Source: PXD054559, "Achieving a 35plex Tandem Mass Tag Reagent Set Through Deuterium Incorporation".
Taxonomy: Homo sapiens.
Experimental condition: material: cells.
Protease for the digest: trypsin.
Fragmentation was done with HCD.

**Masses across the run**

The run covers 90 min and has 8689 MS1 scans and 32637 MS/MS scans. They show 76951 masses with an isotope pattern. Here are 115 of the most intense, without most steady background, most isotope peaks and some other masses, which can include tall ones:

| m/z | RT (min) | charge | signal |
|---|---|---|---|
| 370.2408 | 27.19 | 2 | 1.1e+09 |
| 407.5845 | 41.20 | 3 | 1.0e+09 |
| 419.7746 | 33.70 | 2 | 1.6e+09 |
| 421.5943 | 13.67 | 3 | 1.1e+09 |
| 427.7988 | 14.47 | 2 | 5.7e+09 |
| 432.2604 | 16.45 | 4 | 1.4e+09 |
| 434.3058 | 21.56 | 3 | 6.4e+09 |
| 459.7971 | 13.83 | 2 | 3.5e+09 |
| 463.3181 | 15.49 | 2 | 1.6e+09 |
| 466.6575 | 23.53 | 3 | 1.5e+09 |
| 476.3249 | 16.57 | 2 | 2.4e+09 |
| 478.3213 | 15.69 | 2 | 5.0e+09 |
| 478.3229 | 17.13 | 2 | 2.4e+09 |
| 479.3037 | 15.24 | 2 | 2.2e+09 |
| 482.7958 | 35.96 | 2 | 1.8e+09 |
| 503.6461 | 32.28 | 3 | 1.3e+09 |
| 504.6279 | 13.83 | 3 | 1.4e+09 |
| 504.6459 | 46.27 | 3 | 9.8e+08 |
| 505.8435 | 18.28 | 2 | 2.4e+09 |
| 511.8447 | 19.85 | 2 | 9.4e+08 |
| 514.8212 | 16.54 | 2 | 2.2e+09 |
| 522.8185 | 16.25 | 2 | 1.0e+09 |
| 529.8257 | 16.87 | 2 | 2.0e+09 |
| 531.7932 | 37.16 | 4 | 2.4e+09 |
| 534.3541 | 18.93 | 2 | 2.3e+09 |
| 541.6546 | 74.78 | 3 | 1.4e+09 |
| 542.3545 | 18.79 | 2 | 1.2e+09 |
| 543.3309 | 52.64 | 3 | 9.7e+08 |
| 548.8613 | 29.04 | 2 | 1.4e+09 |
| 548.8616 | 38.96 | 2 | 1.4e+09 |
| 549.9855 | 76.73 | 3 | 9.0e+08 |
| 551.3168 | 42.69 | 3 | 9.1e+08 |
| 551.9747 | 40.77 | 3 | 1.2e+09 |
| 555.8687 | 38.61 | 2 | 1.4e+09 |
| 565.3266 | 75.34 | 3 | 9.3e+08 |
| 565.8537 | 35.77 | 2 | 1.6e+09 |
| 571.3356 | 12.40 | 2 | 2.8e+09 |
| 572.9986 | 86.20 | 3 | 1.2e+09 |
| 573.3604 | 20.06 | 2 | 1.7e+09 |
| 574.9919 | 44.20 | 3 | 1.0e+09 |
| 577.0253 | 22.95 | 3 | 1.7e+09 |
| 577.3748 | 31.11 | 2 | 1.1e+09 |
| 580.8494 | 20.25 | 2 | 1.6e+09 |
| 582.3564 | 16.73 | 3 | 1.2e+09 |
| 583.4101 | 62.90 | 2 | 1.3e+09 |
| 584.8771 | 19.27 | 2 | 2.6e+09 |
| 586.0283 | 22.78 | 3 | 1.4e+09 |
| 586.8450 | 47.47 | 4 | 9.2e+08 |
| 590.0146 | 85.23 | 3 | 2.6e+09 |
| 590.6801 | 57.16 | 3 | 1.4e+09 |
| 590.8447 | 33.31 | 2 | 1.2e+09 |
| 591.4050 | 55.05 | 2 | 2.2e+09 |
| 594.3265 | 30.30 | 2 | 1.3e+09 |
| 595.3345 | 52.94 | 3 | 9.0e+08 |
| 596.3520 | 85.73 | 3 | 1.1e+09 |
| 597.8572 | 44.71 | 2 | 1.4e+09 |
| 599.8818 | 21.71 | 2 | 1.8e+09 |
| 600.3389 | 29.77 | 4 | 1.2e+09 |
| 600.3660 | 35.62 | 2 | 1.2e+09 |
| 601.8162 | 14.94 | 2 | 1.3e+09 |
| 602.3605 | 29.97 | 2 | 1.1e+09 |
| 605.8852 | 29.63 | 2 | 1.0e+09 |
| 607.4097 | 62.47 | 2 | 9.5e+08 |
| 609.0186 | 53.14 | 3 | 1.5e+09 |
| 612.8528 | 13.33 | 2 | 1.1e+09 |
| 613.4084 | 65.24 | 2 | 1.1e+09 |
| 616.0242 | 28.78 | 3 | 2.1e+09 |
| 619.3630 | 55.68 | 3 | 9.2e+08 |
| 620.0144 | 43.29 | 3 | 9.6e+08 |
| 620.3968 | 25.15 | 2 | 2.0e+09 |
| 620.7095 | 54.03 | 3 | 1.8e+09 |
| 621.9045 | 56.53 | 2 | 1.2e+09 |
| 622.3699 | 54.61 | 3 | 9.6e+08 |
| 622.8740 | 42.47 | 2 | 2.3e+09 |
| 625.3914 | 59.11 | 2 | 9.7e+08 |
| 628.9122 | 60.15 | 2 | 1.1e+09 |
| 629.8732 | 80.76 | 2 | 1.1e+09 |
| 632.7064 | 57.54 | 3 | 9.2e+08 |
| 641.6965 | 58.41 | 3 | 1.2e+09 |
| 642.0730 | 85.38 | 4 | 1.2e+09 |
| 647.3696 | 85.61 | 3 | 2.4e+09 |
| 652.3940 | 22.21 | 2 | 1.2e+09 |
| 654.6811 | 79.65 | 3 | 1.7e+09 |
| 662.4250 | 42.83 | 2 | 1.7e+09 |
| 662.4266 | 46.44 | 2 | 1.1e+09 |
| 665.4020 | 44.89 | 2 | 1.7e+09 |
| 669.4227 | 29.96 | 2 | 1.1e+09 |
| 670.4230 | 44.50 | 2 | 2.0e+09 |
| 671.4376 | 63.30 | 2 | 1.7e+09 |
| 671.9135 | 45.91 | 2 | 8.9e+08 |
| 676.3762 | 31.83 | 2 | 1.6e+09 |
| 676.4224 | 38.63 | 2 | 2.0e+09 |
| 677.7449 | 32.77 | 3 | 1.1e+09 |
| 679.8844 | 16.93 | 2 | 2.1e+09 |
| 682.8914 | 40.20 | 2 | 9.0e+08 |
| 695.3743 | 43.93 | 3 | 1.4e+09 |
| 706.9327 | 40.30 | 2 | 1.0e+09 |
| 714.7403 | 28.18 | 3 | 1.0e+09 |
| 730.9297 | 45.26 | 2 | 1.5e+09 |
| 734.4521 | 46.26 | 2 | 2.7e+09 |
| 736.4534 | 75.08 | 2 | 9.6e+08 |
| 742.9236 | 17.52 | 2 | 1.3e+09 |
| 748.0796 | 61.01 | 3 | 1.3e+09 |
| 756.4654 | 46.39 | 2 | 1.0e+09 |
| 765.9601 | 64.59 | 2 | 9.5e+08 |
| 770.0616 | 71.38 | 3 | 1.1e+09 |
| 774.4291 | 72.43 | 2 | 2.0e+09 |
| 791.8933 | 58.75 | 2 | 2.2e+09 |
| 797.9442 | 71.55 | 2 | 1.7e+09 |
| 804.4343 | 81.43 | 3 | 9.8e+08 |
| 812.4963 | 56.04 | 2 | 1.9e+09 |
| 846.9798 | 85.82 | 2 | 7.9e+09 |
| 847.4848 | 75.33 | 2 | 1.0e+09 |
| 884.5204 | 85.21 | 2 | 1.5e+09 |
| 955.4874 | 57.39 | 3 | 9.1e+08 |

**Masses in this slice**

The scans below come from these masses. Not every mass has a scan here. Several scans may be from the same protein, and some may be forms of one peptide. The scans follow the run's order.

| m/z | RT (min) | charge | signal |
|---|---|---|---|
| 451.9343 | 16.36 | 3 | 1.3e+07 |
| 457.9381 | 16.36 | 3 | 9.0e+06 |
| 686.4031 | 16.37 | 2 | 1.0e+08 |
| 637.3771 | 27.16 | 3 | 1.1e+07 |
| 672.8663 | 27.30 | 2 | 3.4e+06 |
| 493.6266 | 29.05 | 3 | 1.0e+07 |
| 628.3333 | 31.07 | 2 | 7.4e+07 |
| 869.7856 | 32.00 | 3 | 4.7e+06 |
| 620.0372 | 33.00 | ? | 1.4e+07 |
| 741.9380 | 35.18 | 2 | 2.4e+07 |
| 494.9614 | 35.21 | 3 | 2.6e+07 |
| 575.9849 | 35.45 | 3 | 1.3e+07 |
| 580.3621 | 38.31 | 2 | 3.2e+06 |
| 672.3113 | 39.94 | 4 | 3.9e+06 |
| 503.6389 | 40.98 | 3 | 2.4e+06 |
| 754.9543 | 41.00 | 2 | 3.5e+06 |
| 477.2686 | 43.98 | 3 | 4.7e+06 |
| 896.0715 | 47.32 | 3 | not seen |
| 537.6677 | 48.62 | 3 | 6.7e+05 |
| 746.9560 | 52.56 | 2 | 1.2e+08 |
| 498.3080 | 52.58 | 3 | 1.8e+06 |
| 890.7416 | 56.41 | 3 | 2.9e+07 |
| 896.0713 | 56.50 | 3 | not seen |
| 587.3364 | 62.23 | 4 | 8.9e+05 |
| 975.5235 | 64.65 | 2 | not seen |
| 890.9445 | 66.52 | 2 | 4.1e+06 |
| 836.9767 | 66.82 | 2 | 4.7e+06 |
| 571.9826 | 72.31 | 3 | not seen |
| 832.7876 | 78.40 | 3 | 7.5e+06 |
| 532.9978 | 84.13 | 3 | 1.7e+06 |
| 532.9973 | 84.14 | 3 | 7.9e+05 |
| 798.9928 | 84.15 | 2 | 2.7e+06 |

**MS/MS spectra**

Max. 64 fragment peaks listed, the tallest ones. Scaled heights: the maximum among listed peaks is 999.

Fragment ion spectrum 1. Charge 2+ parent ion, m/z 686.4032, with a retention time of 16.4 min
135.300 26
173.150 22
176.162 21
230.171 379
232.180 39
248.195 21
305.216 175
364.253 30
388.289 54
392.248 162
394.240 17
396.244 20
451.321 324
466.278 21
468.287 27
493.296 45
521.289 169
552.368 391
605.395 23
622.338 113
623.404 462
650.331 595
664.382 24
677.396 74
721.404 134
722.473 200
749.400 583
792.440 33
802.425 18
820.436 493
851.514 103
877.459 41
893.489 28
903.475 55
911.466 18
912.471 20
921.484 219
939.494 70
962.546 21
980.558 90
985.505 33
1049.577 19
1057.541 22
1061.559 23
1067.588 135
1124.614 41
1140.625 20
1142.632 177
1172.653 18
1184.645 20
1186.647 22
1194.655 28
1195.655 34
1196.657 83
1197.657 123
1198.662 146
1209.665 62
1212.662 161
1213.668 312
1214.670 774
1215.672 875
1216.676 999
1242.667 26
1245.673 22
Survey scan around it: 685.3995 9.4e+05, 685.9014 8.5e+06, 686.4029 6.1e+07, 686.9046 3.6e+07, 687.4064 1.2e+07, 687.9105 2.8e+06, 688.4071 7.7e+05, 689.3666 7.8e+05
Top hit: [TMTpro]-SEEVATK[TMTpro]
Chance of being right: 0.99
From: Neurofilament medium polypeptide (NEFM, P07197)
Peak labels: 451.321 = y1; 552.368 = y2; 623.404 = y3; 722.473 = y4; 851.514 = y5; 980.558 = y6; 392.248 = b1; 521.289 = b2; 650.331 = b3; 749.400 = b4; 820.436 = b5; 921.484 = b6; 605.395 = y3-H2O; 962.546 = y6-H2O; 802.425 = b5-H2O; 903.475 = b6-H2O; 364.253 = a1; 493.296 = a2; 622.338 = a3; 721.404 = a4; 792.440 = a5; 893.489 = a6; 677.396 = prec-H2O++; 305.216 = tag ion

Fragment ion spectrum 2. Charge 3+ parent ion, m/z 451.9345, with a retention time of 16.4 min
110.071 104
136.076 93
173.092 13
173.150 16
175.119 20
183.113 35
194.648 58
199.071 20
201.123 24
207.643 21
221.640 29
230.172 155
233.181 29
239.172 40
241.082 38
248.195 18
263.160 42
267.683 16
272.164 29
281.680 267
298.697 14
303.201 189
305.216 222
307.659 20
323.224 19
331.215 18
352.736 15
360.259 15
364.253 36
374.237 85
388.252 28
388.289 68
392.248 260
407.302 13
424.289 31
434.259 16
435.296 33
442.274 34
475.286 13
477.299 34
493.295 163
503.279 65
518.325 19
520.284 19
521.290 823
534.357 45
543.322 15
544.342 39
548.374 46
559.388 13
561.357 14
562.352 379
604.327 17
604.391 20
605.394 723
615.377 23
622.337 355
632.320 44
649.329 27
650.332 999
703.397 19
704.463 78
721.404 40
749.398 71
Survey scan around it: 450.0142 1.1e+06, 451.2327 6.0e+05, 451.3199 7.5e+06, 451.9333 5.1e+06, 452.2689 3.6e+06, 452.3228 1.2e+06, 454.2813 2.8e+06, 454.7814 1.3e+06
Compared with scan 1, this peptide measures about 18.01 Da lighter. Shared peaks include that scan's b1, b2, b3 and b4. Moved by the same mass: that scan's y2 to 534.357, y3 to 605.394, y4 to 704.463.
Top hit: [TMTpro]-SEEVAT[Dehydrated]K[TMTpro]
Chance of being right: 0.90
From: Neurofilament medium polypeptide (NEFM, P07197)
Peak labels: 534.357 = y2; 267.683 = y2++; 605.394 = y3; 303.201 = y3++; 704.463 = y4; 352.736 = y4++; 392.248 = b1; 521.290 = b2; 650.332 = b3; 749.398 = b4; 503.279 = b2-H2O; 632.320 = b3-H2O; 364.253 = a1; 493.295 = a2; 622.337 = a3; 721.404 = a4; 305.216 = tag ion

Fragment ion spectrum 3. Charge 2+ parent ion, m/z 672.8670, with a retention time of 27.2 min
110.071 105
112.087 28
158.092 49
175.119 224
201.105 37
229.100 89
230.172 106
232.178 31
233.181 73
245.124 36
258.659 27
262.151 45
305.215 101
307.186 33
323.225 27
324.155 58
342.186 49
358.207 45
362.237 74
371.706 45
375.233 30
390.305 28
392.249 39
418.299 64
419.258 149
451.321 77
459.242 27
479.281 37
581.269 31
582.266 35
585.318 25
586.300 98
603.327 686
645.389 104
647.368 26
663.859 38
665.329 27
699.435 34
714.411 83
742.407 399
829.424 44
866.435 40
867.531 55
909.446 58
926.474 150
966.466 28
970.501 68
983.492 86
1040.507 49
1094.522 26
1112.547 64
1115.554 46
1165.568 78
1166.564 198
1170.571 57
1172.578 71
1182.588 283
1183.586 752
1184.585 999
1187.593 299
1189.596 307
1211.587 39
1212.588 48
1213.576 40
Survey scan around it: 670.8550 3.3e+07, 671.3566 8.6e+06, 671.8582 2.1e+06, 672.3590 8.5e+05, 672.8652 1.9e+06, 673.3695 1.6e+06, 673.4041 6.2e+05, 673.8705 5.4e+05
Top hit: [TMTpro]-GGPPEPMLSR
Chance of being right: 0.99
From: Microtubule cross-linking factor 1 (MTCL1, Q9Y4B5)
Peak labels: 175.119 = y1; 262.151 = y2; 375.233 = y3; 603.327 = y5; 829.424 = y7; 926.474 = y8; 983.492 = y9; 362.237 = b1; 419.258 = b2; 742.407 = b5; 970.501 = b7; 158.092 = y1-NH3; 245.124 = y2-NH3; 358.207 = y3-NH3; 585.318 = y5-H2O; 586.300 = y5-NH3; 909.446 = y8-NH3; 966.466 = y9-NH3; 714.411 = a5; 663.859 = prec-H2O++; 324.155 = int(PPE); 342.186 = int(PML); 665.329 = int(PPEPML); 112.087 = immonium R-NH3; 305.215 = tag ion

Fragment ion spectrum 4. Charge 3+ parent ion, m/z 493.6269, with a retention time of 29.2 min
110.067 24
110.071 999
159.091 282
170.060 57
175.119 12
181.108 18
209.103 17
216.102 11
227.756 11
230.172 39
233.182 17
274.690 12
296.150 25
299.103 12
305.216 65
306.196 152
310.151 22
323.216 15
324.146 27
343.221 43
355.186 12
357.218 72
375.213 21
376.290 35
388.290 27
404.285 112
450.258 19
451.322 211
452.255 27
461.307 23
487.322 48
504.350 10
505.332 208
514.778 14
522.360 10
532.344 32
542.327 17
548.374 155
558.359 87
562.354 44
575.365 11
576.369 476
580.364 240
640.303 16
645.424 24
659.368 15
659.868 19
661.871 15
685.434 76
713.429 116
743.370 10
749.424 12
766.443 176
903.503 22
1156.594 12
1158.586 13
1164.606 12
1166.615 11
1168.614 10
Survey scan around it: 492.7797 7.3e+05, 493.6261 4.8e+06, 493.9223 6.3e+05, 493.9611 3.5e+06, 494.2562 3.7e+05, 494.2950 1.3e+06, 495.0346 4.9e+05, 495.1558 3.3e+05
Top hit: [TMTpro]-VTAHWEK[TMTpro]
Chance of being right: 0.99
From: Leucine-rich repeat and WD repeat-containing protein 1 (LRWD1, Q9UFC0)
Peak labels: 451.322 = y1; 580.364 = y2; 766.443 = y3; 903.503 = y4; 452.255 = y4++; 404.285 = b1; 505.332 = b2; 576.369 = b3; 713.429 = b4; 357.218 = b4++; 450.258 = b5++; 514.778 = b6++; 562.354 = y2-H2O; 749.424 = y3-NH3; 375.213 = y3-NH3++; 487.322 = b2-H2O; 558.359 = b3-H2O; 376.290 = a1; 548.374 = a3; 685.434 = a4; 181.108 = int(AH-CO); 209.103 = int(AH); 296.150 = int(HW-CO); 310.151 = int(TAH); 324.146 = int(HW); 110.071 = immonium H; 159.091 = immonium W; 305.216 = tag ion

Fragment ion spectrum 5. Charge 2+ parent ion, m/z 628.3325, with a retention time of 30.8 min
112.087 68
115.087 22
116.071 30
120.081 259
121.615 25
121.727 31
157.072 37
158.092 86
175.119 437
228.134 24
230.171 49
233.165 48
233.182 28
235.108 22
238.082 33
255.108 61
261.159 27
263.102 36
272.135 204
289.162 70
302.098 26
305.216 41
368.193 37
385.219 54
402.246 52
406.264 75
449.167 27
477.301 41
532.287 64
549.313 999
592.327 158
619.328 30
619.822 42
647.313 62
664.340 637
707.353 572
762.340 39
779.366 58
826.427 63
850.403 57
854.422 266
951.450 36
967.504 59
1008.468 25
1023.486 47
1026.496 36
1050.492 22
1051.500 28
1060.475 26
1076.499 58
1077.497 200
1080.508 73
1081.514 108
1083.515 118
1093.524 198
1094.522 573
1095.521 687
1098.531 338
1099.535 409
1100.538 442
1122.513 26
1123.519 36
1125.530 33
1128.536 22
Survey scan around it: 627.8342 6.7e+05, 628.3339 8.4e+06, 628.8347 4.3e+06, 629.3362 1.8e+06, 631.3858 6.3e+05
Top hit: [TMTpro]-TADDFLNR
Chance of being right: 0.99
From: Cyclin-H (CCNH, P51946)
Peak labels: 175.119 = y1; 289.162 = y2; 402.246 = y3; 549.313 = y4; 664.340 = y5; 779.366 = y6; 850.403 = y7; 406.264 = b1; 477.301 = b2; 592.327 = b3; 707.353 = b4; 854.422 = b5; 967.504 = b6; 158.092 = y1-NH3; 272.135 = y2-NH3; 385.219 = y3-NH3; 532.287 = y4-NH3; 647.313 = y5-NH3; 762.340 = y6-NH3; 826.427 = a5; 619.328 = prec-H2O++; 619.822 = prec-NH3++; 228.134 = int(LN); 233.165 = int(FL-CO); 235.108 = int(DF-CO); 261.159 = int(FL); 263.102 = int(DF); 302.098 = int(ADD); 449.167 = int(ADDF); 112.087 = immonium R-NH3; 120.081 = immonium F; 305.216 = tag ion

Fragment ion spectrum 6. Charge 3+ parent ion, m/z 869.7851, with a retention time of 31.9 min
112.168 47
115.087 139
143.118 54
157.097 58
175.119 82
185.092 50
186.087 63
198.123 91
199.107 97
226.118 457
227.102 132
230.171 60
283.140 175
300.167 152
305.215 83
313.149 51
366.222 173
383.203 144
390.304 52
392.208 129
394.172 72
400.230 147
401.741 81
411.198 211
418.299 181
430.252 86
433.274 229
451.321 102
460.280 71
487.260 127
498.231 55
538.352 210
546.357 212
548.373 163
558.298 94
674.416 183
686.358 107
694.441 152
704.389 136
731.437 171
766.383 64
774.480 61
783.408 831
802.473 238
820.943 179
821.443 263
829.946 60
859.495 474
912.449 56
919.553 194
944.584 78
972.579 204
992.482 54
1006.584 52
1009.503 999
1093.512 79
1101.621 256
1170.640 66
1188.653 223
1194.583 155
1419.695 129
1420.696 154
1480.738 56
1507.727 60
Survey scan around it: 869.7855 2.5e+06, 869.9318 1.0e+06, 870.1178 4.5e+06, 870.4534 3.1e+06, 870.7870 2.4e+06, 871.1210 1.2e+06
Top hit: [TMTpro]-LQQGAGLESPQGQPEPGAASPQR
Chance of being right: 0.99
From: Coiled-coil domain-containing protein 86 (CCDC86, Q9H6F5)
Peak labels: 175.119 = y1; 400.230 = y3; 487.260 = y4; 558.298 = y5; 686.358 = y7; 783.408 = y8; 392.208 = y8++; 912.449 = y9; 1009.503 = y10; 1194.583 = y12; 1419.695 = y14; 418.299 = b1; 546.357 = b2; 674.416 = b3; 731.437 = b4; 802.473 = b5; 859.495 = b6; 972.579 = b7; 1101.621 = b8; 1188.653 = b9; 383.203 = y3-NH3; 766.383 = y8-NH3; 992.482 = y10-NH3; 1170.640 = b9-H2O; 390.304 = a1; 774.480 = a5; 944.584 = a7; 157.097 = int(SP-CO); 185.092 = int(SP); 186.087 = int(QG); 198.123 = int(PQ-CO); 199.107 = int(PE-CO); 226.118 = int(PQ); 227.102 = int(PE); 283.140 = int(PQG); 313.149 = int(SPQ); 411.198 = int(PQGQ); 305.215 = tag ion; 1420.696 = y14 isotope

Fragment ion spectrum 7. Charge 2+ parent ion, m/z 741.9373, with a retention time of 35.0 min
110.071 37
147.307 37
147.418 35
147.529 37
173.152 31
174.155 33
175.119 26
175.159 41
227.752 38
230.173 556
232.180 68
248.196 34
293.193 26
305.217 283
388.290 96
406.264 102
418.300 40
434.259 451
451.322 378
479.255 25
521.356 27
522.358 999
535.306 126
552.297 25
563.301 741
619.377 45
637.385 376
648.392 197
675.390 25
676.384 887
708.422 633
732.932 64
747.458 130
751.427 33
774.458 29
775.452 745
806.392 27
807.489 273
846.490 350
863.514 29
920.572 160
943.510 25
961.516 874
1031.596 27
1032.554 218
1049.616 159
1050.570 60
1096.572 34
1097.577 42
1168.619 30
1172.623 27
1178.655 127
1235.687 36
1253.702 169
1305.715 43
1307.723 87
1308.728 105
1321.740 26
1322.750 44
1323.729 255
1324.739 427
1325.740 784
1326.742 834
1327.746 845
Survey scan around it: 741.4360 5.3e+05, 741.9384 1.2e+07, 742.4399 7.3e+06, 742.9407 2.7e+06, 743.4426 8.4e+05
Top hit: [TMTpro]-EELVADAK[TMTpro]
Chance of being right: 0.99
From: Neurofilament medium polypeptide (NEFM, P07197)
Peak labels: 451.322 = y1; 522.358 = y2; 637.385 = y3; 708.422 = y4; 807.489 = y5; 920.572 = y6; 1049.616 = y7; 434.259 = b1; 563.301 = b2; 676.384 = b3; 775.452 = b4; 846.490 = b5; 961.516 = b6; 1032.554 = b7; 619.377 = y3-H2O; 943.510 = b6-H2O; 406.264 = a1; 535.306 = a2; 648.392 = a3; 747.458 = a4; 732.932 = prec-H2O++; 305.217 = tag ion

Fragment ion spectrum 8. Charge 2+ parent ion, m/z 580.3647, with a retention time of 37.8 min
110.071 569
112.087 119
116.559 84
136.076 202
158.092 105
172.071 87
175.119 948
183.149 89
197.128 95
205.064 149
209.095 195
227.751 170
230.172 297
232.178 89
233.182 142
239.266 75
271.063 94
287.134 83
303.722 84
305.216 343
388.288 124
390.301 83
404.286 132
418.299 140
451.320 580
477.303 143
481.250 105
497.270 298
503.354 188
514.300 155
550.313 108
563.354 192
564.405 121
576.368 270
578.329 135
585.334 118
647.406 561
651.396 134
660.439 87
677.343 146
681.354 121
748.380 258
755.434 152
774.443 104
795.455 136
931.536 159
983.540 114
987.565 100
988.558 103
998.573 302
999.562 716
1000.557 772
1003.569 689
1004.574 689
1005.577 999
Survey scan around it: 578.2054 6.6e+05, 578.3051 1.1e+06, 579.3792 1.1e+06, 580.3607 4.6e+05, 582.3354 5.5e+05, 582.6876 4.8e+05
Top hit: no confident match

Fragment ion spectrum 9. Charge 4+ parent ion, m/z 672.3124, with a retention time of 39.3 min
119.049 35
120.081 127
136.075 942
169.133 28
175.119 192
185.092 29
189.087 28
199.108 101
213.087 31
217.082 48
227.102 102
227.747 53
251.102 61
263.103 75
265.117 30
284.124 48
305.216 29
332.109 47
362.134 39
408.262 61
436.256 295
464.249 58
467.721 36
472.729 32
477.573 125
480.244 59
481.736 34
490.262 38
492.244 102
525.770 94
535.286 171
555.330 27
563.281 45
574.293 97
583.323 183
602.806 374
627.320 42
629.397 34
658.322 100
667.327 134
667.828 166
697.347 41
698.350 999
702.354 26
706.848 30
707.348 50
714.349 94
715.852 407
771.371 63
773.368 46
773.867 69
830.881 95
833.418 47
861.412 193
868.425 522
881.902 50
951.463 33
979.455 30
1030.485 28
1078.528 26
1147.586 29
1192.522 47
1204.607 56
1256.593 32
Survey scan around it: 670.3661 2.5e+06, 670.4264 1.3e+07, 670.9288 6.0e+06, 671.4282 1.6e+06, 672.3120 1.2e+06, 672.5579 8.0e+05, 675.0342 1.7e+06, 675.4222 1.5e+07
Top hit: [TMTpro]-MFDYTDDPEGPVM[Oxidation]PGSHSVER
Chance of being right: 0.90
From: Nuclear cap-binding protein subunit 1 (NCBP1, Q09161)
Peak labels: 175.119 = y1; 490.262 = y4; 627.320 = y5; 714.349 = y6; 771.371 = y7; 868.425 = y8; 436.256 = b1; 583.323 = b2; 698.350 = b3; 861.412 = b4; 1192.522 = b7; 951.463 = y9-CH4SO; 1147.586 = y11-CH4SO; 1204.607 = y12-CH4SO; 408.262 = a1; 555.330 = a2; 833.418 = a4; 185.092 = int(DP-CO); 189.087 = int(TD-CO); 199.108 = int(PE-CO); 213.087 = int(DP); 217.082 = int(TD); 227.102 = int(PE); 263.103 = int(FD); 265.117 = int(YT); 284.124 = int(PEG); 332.109 = int(TDD); 480.244 = int(PEGPV); 120.081 = immonium F; 136.075 = immonium Y; 305.216 = tag ion

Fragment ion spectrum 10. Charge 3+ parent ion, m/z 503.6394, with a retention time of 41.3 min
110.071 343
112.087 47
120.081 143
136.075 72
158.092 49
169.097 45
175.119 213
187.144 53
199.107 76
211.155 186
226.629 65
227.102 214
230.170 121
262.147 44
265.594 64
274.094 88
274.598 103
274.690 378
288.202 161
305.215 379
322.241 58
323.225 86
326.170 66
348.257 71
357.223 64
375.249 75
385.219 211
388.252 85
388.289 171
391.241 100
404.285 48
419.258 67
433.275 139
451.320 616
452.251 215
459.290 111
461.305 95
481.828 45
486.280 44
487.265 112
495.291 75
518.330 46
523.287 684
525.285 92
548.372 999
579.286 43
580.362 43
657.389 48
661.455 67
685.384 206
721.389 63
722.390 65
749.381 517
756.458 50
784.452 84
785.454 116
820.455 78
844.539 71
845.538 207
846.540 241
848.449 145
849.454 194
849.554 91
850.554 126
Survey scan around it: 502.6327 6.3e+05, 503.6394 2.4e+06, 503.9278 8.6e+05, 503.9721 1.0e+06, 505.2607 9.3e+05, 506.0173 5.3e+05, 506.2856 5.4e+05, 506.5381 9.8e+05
Top hit: [TMTpro]-M[Oxidation]APEVLPK[TMTpro]
Chance of being right: 0.99
From: Cytochrome c oxidase subunit 6C (COX6C, P09669)
Peak labels: 451.320 = y1; 548.372 = y2; 274.690 = y2++; 661.455 = y3; 452.251 = b1; 523.287 = b2; 749.381 = b4; 848.449 = b5; 459.290 = b2-CH4SO; 685.384 = b4-CH4SO; 784.452 = b5-CH4SO; 495.291 = a2; 721.389 = a4; 820.455 = a5; 326.170 = int(PEV); 305.215 = tag ion

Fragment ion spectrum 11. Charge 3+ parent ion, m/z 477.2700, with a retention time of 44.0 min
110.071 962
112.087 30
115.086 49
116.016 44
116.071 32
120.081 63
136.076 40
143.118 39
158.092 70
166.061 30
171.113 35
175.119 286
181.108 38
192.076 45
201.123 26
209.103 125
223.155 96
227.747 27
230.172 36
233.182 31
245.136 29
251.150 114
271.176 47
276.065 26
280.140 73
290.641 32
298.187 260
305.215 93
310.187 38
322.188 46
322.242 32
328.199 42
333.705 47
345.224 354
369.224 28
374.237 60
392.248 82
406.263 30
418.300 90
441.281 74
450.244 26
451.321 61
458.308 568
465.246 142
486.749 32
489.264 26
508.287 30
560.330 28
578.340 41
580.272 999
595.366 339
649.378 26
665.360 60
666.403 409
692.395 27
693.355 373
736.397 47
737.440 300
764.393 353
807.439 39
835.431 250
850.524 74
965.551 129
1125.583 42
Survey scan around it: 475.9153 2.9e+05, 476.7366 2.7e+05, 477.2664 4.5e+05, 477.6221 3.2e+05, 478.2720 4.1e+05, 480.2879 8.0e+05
Top hit: [TMTpro]-C[Carbamidomethyl]DLAAHLGLR
Chance of being right: 0.99
From: Microtubule cross-linking factor 1 (MTCL1, Q9Y4B5)
Peak labels: 175.119 = y1; 345.224 = y3; 458.308 = y4; 595.366 = y5; 298.187 = y5++; 666.403 = y6; 333.705 = y6++; 737.440 = y7; 369.224 = y7++; 850.524 = y8; 965.551 = y9; 465.246 = b1; 580.272 = b2; 693.355 = b3; 764.393 = b4; 835.431 = b5; 486.749 = b6++; 158.092 = y1-NH3; 271.176 = y2-NH3; 328.199 = y3-NH3; 441.281 = y4-NH3; 578.340 = y5-NH3; 649.378 = y6-NH3; 665.360 = a3; 736.397 = a4; 807.439 = a5; 143.118 = int(LG-CO); 171.113 = int(LG); 181.108 = int(AH-CO); 209.103 = int(AH); 223.155 = int(HL-CO); 251.150 = int(HL); 280.140 = int(AAH); 322.188 = int(AHL); 110.071 = immonium H; 112.087 = immonium R-NH3; 305.215 = tag ion

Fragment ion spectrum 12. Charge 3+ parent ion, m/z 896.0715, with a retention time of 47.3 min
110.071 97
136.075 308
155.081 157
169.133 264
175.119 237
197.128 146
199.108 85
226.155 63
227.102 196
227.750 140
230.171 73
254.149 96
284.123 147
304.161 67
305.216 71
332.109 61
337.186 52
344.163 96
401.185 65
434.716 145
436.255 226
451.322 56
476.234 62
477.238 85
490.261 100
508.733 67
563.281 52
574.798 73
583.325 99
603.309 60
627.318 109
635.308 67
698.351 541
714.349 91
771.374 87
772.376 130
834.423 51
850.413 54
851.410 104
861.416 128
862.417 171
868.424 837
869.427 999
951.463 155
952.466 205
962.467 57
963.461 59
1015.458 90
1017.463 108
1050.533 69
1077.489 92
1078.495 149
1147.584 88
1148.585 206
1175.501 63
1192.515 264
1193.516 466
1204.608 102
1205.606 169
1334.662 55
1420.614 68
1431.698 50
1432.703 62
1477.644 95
Same neutral mass as scan 9, at another charge, but 8 min later. The peaks in common include that scan's b4, b7, y1, y4, y5, y6, y7 and y8.
Top hit: [TMTpro]-MFDYTDDPEGPVM[Oxidation]PGSHSVER
Chance of being right: 0.99
From: Nuclear cap-binding protein subunit 1 (NCBP1, Q09161)
Peak labels: 175.119 = y1; 304.161 = y2; 490.261 = y4; 627.318 = y5; 714.349 = y6; 771.374 = y7; 868.424 = y8; 434.716 = y8++; 1015.458 = y9; 436.255 = b1; 583.325 = b2; 698.351 = b3; 861.416 = b4; 962.467 = b5; 1077.489 = b6; 1192.515 = b7; 850.413 = y8-H2O; 851.410 = y8-NH3; 951.463 = y9-CH4SO; 1050.533 = y10-CH4SO; 1147.584 = y11-CH4SO; 1204.608 = y12-CH4SO; 254.149 = int(GPV); 284.123 = int(PEG); 332.109 = int(TDD); 344.163 = int(PVM[Oxidation]); 401.185 = int(GPVM[Oxidation]); 110.071 = immonium H; 136.075 = immonium Y; 305.216 = tag ion

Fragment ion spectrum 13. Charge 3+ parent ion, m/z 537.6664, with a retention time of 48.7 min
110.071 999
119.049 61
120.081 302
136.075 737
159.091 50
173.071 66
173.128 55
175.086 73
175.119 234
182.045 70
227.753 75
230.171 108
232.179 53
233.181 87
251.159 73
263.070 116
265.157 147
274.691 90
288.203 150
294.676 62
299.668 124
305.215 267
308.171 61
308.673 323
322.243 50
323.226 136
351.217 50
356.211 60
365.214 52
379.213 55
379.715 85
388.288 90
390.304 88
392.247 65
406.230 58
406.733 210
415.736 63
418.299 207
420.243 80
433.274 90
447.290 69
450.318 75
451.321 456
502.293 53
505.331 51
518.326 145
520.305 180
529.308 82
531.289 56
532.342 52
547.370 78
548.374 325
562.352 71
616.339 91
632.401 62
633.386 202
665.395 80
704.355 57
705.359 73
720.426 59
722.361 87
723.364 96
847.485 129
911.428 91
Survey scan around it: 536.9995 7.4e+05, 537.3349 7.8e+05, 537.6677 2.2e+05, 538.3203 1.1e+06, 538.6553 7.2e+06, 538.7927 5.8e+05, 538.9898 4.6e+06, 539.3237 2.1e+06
Top hit: no peptide assigned

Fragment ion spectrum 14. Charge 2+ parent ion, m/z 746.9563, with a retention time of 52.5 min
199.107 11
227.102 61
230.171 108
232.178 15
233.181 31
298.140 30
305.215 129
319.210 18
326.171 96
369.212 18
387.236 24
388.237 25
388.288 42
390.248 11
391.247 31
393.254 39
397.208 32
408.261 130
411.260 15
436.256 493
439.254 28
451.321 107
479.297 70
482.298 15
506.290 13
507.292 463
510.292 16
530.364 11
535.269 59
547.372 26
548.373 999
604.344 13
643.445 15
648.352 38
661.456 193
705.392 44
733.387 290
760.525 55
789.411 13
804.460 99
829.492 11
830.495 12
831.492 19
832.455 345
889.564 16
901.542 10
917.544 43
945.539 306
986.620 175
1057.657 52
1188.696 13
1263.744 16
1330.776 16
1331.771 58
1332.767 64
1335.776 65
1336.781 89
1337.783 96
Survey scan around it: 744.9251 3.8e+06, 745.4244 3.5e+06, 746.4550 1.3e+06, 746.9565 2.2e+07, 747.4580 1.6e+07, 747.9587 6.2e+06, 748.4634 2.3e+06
Against scan 10, the neutral mass is about 16.00 Da lighter. Recurring here: that scan's y1, y2 and y3. Moved by the same mass: that scan's b1 to 436.256, b2 to 507.292, b4 to 733.387, b5 to 832.455.
Top hit: [TMTpro]-MAPEVLPK[TMTpro]
Chance of being right: 0.99
From: Cytochrome c oxidase subunit 6C (COX6C, P09669)
Peak labels: 451.321 = y1; 548.373 = y2; 661.456 = y3; 760.525 = y4; 889.564 = y5; 986.620 = y6; 1057.657 = y7; 436.256 = b1; 507.292 = b2; 604.344 = b3; 733.387 = b4; 832.455 = b5; 945.539 = b6; 530.364 = y2-H2O; 643.445 = y3-H2O; 408.261 = a1; 479.297 = a2; 705.392 = a4; 804.460 = a5; 917.544 = a6; 199.107 = int(PE-CO); 227.102 = int(PE); 298.140 = int(APE); 326.171 = int(PEV); 397.208 = int(APEV); 439.254 = int(PEVL); 305.215 = tag ion

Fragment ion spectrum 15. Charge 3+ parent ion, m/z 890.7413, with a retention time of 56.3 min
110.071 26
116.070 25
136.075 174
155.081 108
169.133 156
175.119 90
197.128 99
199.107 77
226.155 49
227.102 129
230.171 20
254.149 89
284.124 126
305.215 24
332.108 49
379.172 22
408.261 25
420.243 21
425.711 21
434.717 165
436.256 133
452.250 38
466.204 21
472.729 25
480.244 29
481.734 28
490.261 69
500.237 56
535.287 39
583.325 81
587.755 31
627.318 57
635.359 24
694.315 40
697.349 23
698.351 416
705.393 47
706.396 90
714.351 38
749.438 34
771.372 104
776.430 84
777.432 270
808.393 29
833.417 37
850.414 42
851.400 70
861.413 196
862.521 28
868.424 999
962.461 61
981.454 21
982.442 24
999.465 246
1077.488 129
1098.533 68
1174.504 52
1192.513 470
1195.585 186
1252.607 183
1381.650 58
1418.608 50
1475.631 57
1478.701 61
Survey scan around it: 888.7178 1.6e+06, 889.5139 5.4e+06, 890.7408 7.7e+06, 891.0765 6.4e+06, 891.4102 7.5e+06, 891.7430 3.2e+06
Compared with scan 12, this peptide measures about 15.99 Da lighter. Shared peaks include that scan's b7, y1, y4, y5, y6, y7, y8 and y8++. Shifted by that mass: that scan's y9 to 999.465.
Top hit: [TMTpro]-MFDYTDDPEGPVMPGSHSVER
Chance of being right: 0.99
From: Nuclear cap-binding protein subunit 1 (NCBP1, Q09161)
Peak labels: 175.119 = y1; 490.261 = y4; 627.318 = y5; 714.351 = y6; 771.372 = y7; 868.424 = y8; 434.717 = y8++; 999.465 = y9; 500.237 = y9++; 1098.533 = y10; 1195.585 = y11; 1252.607 = y12; 1381.650 = y13; 1478.701 = y14; 436.256 = b1; 583.325 = b2; 698.351 = b3; 861.413 = b4; 962.461 = b5; 1077.488 = b6; 1192.513 = b7; 1418.608 = b9; 1475.631 = b10; 850.414 = y8-H2O; 851.400 = y8-NH3; 425.711 = y8-H2O++; 981.454 = y9-H2O; 982.442 = y9-NH3; 1174.504 = b7-H2O; 408.261 = a1; 833.417 = a4; 155.081 = int(GP); 169.133 = int(PV-CO); 197.128 = int(PV); 199.107 = int(PE-CO); 227.102 = int(PE); 254.149 = int(GPV); 284.124 = int(PEG); 332.108 = int(TDD); 379.172 = int(PGSH); 466.204 = int(PGSHS); 480.244 = int(PEGPV); 110.071 = immonium H; 136.075 = immonium Y; 305.215 = tag ion

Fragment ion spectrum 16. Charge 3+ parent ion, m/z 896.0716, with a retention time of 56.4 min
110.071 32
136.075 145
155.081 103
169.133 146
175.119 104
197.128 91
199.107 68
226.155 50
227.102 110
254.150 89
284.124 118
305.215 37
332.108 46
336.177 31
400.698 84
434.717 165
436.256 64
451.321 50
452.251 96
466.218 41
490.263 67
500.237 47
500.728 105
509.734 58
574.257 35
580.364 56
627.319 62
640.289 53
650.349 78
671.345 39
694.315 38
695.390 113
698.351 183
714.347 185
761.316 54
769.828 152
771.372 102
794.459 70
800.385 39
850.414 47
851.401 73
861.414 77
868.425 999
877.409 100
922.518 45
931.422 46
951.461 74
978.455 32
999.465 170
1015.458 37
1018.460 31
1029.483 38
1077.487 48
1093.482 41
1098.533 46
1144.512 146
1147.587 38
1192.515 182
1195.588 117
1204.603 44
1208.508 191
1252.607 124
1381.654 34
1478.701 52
Same precursor as scan 12, but 9 min later. A modification may sit on another residue here, which would move the fragments between the two sites. Recurring here: scan 12's y1, y4, y5, y7, y8 and y8++.
Top hit: [TMTpro]-M[Oxidation]FDYTDDPEGPVMPGSHSVER
Chance of being right: 0.98
From: Nuclear cap-binding protein subunit 1 (NCBP1, Q09161)
Peak labels: 175.119 = y1; 490.263 = y4; 627.319 = y5; 771.372 = y7; 868.425 = y8; 434.717 = y8++; 999.465 = y9; 500.237 = y9++; 1098.533 = y10; 1195.588 = y11; 1252.607 = y12; 1381.654 = y13; 1478.701 = y14; 452.251 = b1; 714.347 = b3; 877.409 = b4; 978.455 = b5; 1093.482 = b6; 1208.508 = b7; 850.414 = y8-H2O; 851.401 = y8-NH3; 650.349 = b3-CH4SO; 1029.483 = b6-CH4SO; 1144.512 = b7-CH4SO; 155.081 = int(GP); 169.133 = int(PV-CO); 197.128 = int(PV); 199.107 = int(PE-CO); 227.102 = int(PE); 254.150 = int(GPV); 284.124 = int(PEG); 332.108 = int(TDD); 110.071 = immonium H; 136.075 = immonium Y; 305.215 = tag ion

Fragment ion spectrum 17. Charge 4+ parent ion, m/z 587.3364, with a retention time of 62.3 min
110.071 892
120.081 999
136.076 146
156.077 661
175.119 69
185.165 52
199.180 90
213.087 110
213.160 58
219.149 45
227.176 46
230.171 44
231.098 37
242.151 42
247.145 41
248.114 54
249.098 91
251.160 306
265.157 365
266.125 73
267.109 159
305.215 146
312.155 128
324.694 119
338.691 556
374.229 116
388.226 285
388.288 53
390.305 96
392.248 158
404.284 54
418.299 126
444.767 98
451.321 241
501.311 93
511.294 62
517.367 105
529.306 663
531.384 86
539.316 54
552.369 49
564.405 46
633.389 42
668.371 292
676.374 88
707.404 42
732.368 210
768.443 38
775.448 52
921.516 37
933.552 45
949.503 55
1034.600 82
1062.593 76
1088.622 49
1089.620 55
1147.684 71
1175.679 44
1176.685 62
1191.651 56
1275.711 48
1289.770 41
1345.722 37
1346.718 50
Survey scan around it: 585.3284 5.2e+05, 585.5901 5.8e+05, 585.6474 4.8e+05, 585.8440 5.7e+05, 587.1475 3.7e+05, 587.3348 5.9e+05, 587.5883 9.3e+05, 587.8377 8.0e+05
Top hit: [TMTpro]-SHFVLIAGEPLREPVIQH
Chance of being right: 0.90
From: Pirin (PIR, O00625)
Peak labels: 156.077 = y1; 1088.622 = y9; 1345.722 = y12; 392.248 = b1; 529.306 = b2; 265.157 = b2++; 676.374 = b3; 338.691 = b3++; 775.448 = b4; 388.226 = b4++; 444.767 = b5++; 501.311 = b6++; 266.125 = y2-H2O; 267.109 = y2-NH3; 511.294 = b2-H2O; 185.165 = int(VL-CO); 199.180 = int(LI-CO); 213.160 = int(VL); 219.149 = int(FV-CO); 227.176 = int(LI); 242.151 = int(IQ); 247.145 = int(FV); 110.071 = immonium H; 120.081 = immonium F; 305.215 = tag ion; 1089.620 = y9 isotope; 1346.718 = y12 isotope

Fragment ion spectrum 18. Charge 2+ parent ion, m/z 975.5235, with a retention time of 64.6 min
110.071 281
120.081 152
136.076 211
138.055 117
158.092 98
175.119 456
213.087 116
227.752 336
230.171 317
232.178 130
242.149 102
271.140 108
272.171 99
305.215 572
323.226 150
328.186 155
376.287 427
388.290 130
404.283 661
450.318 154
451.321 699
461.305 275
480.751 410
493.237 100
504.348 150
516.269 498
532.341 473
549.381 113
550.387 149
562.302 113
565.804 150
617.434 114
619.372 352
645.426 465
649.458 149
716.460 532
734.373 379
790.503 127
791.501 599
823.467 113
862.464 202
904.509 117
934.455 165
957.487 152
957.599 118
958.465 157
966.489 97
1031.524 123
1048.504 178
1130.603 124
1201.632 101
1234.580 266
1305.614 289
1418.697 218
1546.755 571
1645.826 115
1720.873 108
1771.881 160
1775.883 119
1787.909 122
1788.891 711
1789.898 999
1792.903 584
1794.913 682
Top hit: [TMTpro]-VGALAWNAEQLSSGSR
Chance of being right: 0.99
From: Fizzy-related protein homolog (FZR1, Q9UM11)
Peak labels: 175.119 = y1; 493.237 = y5; 734.373 = y7; 934.455 = y9; 1048.504 = y10; 1234.580 = y11; 1305.614 = y12; 1418.697 = y13; 1546.755 = y15; 404.283 = b1; 461.305 = b2; 532.341 = b3; 645.426 = b4; 716.460 = b5; 158.092 = y1-NH3; 376.287 = a1; 504.348 = a3; 617.434 = a4; 242.149 = int(GAL); 305.215 = tag ion

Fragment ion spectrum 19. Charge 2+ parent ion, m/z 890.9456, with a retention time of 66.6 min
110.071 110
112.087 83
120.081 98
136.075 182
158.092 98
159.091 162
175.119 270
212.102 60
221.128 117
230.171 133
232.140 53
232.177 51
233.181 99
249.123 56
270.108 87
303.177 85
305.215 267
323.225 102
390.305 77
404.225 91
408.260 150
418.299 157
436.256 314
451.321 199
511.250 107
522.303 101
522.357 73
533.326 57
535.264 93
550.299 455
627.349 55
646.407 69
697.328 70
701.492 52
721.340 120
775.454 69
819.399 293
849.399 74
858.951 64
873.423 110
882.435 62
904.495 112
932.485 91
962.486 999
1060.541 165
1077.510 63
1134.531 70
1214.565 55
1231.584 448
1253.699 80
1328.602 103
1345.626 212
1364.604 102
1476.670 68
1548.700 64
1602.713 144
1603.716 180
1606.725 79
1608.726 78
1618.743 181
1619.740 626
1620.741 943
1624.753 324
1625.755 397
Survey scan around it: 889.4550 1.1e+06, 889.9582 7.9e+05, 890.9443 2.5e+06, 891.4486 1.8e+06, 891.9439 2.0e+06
Top hit: [TMTpro]-MNPGDLQWMTAGR
Chance of being right: 0.99
From: Pirin (PIR, O00625)
Peak labels: 175.119 = y1; 232.140 = y2; 303.177 = y3; 404.225 = y4; 535.264 = y5; 721.340 = y6; 849.399 = y7; 962.486 = y8; 1077.510 = y9; 1134.531 = y10; 1231.584 = y11; 1345.626 = y12; 436.256 = b1; 550.299 = b2; 819.399 = b5; 932.485 = b6; 1060.541 = b7; 158.092 = y1-NH3; 1214.565 = y11-NH3; 1328.602 = y12-NH3; 408.260 = a1; 522.303 = a2; 882.435 = prec-NH3++; 212.102 = int(NP); 270.108 = int(PGD); 511.250 = int(PGDLQ); 697.328 = int(PGDLQW); 112.087 = immonium R-NH3; 159.091 = immonium W; 305.215 = tag ion

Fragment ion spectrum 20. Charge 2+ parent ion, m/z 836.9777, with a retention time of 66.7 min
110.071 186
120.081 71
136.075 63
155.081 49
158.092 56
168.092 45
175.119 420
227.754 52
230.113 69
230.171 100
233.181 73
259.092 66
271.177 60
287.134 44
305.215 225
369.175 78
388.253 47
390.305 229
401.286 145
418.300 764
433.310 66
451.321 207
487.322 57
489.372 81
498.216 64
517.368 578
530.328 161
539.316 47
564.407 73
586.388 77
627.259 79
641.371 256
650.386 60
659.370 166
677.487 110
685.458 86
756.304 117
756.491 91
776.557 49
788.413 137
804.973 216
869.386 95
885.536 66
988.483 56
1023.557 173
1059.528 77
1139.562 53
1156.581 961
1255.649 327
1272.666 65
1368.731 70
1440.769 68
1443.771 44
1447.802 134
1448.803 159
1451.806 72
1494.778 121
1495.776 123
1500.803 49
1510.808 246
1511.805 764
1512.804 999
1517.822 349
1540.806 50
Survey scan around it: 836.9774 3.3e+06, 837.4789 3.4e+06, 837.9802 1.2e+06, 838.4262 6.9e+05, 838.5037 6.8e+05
Top hit: [TMTpro]-LVPAAEEEELLR
Chance of being right: 0.99
From: Microtubule cross-linking factor 1 (MTCL1, Q9Y4B5)
Peak labels: 175.119 = y1; 401.286 = y3; 530.328 = y4; 659.370 = y5; 788.413 = y6; 988.483 = y8; 1059.528 = y9; 1156.581 = y10; 1255.649 = y11; 418.300 = b1; 517.368 = b2; 685.458 = b4; 756.491 = b5; 885.536 = b6; 1272.666 = b9; 158.092 = y1-NH3; 271.177 = y2-NH3; 1139.562 = y10-NH3; 390.305 = a1; 489.372 = a2; 259.092 = int(EE); 369.175 = int(PAAE); 498.216 = int(PAAEE); 627.259 = int(PAAEEE); 305.215 = tag ion

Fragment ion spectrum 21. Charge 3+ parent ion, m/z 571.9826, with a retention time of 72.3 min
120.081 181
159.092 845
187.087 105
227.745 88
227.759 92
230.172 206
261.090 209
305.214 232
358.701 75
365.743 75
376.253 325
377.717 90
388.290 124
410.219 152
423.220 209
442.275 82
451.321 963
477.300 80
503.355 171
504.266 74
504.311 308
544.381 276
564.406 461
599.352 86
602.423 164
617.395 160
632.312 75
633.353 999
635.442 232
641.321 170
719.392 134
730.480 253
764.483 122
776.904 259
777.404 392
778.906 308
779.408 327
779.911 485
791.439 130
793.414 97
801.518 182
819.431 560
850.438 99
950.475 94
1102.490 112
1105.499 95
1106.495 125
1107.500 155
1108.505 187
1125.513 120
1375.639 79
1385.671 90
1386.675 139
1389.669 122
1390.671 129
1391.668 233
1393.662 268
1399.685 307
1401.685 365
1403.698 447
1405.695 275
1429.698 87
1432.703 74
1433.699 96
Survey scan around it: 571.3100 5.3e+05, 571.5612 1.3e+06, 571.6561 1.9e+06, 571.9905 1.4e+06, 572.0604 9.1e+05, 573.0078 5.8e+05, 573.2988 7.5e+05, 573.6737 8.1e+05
Top hit: [TMTpro]-AQEWMEALK[TMTpro]
Chance of being right: 0.90
From: Pleckstrin homology domain-containing family M member 3 (PLEKHM3, Q6ZWE6)
Peak labels: 451.321 = y1; 564.406 = y2; 635.442 = y3; 764.483 = y4; 376.253 = b1; 504.311 = b2; 633.353 = b3; 819.431 = b4; 950.475 = b5; 791.439 = a4; 159.092 = immonium W; 305.214 = tag ion

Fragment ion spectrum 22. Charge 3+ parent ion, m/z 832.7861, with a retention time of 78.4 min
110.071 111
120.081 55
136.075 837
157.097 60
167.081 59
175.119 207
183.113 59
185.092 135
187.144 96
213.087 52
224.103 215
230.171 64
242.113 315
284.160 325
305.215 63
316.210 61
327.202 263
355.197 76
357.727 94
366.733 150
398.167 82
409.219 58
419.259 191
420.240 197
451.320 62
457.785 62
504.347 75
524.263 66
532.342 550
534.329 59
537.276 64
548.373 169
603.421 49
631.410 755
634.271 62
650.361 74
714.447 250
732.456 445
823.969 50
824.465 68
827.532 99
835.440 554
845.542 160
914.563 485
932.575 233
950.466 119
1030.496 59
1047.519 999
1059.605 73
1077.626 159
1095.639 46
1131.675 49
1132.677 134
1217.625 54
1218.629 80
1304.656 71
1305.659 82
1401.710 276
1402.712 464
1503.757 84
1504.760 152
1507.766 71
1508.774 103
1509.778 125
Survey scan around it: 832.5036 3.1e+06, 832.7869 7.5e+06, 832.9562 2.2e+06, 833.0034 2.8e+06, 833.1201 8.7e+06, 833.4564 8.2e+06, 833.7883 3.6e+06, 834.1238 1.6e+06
Top hit: [TMTpro]-NLVTISYPSGIPDGQLQAYR
Chance of being right: 0.99
From: Ufm1-specific protease 2 (UFSP2, Q9NUQ7)
Peak labels: 175.119 = y1; 409.219 = y3; 537.276 = y4; 650.361 = y5; 835.440 = y7; 950.466 = y8; 1047.519 = y9; 524.263 = y9++; 1217.625 = y11; 1304.656 = y12; 1401.710 = y13; 419.259 = b1; 532.342 = b2; 631.410 = b3; 732.456 = b4; 845.542 = b5; 932.575 = b6; 1095.639 = b7; 1030.496 = y9-NH3; 714.447 = b4-H2O; 827.532 = b5-H2O; 914.563 = b6-H2O; 1077.626 = b7-H2O; 504.347 = a2; 157.097 = int(PS-CO); 167.081 = int(PS-H2O); 185.092 = int(PS); 213.087 = int(PD); 224.103 = int(PSG-H2O); 242.113 = int(PSG); 355.197 = int(PSGI); 398.167 = int(PDGQ); 136.075 = immonium Y; 305.215 = tag ion; 1218.629 = y11 isotope; 1305.659 = y12 isotope; 1402.712 = y13 isotope

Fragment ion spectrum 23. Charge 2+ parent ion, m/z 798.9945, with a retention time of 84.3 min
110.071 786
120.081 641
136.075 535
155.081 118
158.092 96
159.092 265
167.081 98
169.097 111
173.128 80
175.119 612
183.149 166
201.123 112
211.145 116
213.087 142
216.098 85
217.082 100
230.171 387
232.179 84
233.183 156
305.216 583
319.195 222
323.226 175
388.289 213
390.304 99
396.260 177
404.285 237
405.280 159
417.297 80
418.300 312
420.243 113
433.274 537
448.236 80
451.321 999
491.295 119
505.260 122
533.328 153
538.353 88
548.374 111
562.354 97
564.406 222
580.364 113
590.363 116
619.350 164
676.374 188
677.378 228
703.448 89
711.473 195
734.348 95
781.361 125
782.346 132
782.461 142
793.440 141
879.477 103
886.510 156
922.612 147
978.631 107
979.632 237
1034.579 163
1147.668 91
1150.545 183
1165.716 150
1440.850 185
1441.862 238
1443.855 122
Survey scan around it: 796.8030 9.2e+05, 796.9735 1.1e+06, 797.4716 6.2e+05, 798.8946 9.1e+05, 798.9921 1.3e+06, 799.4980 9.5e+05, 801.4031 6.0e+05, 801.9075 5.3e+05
Top hit: [TMTpro]-QWGPIFLK[TMTpro]
Chance of being right: 0.99
From: Stonin-1 (STON1, Q9Y6Q2)
Peak labels: 451.321 = y1; 564.406 = y2; 711.473 = y3; 978.631 = y6; 433.274 = b1; 619.350 = b2; 676.374 = b3; 886.510 = b5; 405.280 = a1; 120.081 = immonium F; 159.092 = immonium W; 305.216 = tag ion

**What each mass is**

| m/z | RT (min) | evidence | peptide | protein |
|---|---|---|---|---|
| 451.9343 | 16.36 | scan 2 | [TMTpro]-SEEVAT[Dehydrated]K[TMTpro] | NEFM |
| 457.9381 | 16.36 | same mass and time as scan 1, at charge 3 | [TMTpro]-SEEVATK[TMTpro] | NEFM |
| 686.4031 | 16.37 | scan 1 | [TMTpro]-SEEVATK[TMTpro] | NEFM |
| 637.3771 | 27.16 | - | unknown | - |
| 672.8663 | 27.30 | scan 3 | [TMTpro]-GGPPEPMLSR | MTCL1 |
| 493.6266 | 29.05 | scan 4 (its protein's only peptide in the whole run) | [TMTpro]-VTAHWEK[TMTpro] | LRWD1 (rests on one peptide) |
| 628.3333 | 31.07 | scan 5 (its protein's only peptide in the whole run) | [TMTpro]-TADDFLNR | CCNH (rests on one peptide) |
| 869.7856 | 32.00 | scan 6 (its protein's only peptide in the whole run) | [TMTpro]-LQQGAGLESPQGQPEPGAASPQR | CCDC86 (rests on one peptide) |
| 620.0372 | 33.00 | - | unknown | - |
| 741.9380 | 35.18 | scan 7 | [TMTpro]-EELVADAK[TMTpro] | NEFM |
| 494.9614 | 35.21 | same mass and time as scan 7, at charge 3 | [TMTpro]-EELVADAK[TMTpro] | NEFM |
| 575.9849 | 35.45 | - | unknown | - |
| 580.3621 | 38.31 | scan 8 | unknown | - |
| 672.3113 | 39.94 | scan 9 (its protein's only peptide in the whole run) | [TMTpro]-MFDYTDDPEGPVM[Oxidation]PGSHSVER | NCBP1 (rests on one peptide) |
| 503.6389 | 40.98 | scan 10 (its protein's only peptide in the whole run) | [TMTpro]-M[Oxidation]APEVLPK[TMTpro] | COX6C (rests on one peptide) |
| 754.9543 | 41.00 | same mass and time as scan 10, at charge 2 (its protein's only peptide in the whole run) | [TMTpro]-M[Oxidation]APEVLPK[TMTpro] | COX6C (rests on one peptide) |
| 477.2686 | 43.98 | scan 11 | [TMTpro]-C[Carbamidomethyl]DLAAHLGLR | MTCL1 |
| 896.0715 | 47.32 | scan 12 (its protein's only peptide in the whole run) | [TMTpro]-MFDYTDDPEGPVM[Oxidation]PGSHSVER | NCBP1 (rests on one peptide) |
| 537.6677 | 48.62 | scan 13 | unknown | - |
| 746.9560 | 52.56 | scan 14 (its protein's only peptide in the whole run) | [TMTpro]-MAPEVLPK[TMTpro] | COX6C (rests on one peptide) |
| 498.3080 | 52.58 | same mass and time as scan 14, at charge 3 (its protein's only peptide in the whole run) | [TMTpro]-MAPEVLPK[TMTpro] | COX6C (rests on one peptide) |
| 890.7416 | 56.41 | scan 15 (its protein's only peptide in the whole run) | [TMTpro]-MFDYTDDPEGPVMPGSHSVER | NCBP1 (rests on one peptide) |
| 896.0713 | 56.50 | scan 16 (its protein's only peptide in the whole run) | [TMTpro]-M[Oxidation]FDYTDDPEGPVMPGSHSVER | NCBP1 (rests on one peptide) |
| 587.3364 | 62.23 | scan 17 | [TMTpro]-SHFVLIAGEPLREPVIQH | PIR |
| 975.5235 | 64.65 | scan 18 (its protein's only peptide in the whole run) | [TMTpro]-VGALAWNAEQLSSGSR | FZR1 (rests on one peptide) |
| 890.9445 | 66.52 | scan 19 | [TMTpro]-MNPGDLQWMTAGR | PIR |
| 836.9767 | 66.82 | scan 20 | [TMTpro]-LVPAAEEEELLR | MTCL1 |
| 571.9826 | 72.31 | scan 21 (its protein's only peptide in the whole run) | [TMTpro]-AQEWMEALK[TMTpro] | PLEKHM3 (rests on one peptide) |
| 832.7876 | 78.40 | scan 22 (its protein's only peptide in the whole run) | [TMTpro]-NLVTISYPSGIPDGQLQAYR | UFSP2 (rests on one peptide) |
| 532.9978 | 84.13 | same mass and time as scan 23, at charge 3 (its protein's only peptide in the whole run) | [TMTpro]-QWGPIFLK[TMTpro] | STON1 (rests on one peptide) |
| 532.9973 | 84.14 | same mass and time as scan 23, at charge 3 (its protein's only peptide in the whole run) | [TMTpro]-QWGPIFLK[TMTpro] | STON1 (rests on one peptide) |
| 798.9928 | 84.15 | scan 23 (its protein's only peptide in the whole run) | [TMTpro]-QWGPIFLK[TMTpro] | STON1 (rests on one peptide) |

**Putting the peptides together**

- Scans 1, 2 and 7: 2 peptides of Neurofilament medium polypeptide (NEFM, P07197). These scans cover residues 592-606 of its 916 residues.
- Scans 3, 11 and 20: 3 peptides of Microtubule cross-linking factor 1 (MTCL1, Q9Y4B5). These scans cover residues 327-338, 729-738 and 1547-1556 of its 1905 residues.
- Scans 17 and 19: 2 peptides of Pirin (PIR, O00625). These scans cover residues 85-97 and 236-253 of its 290 residues.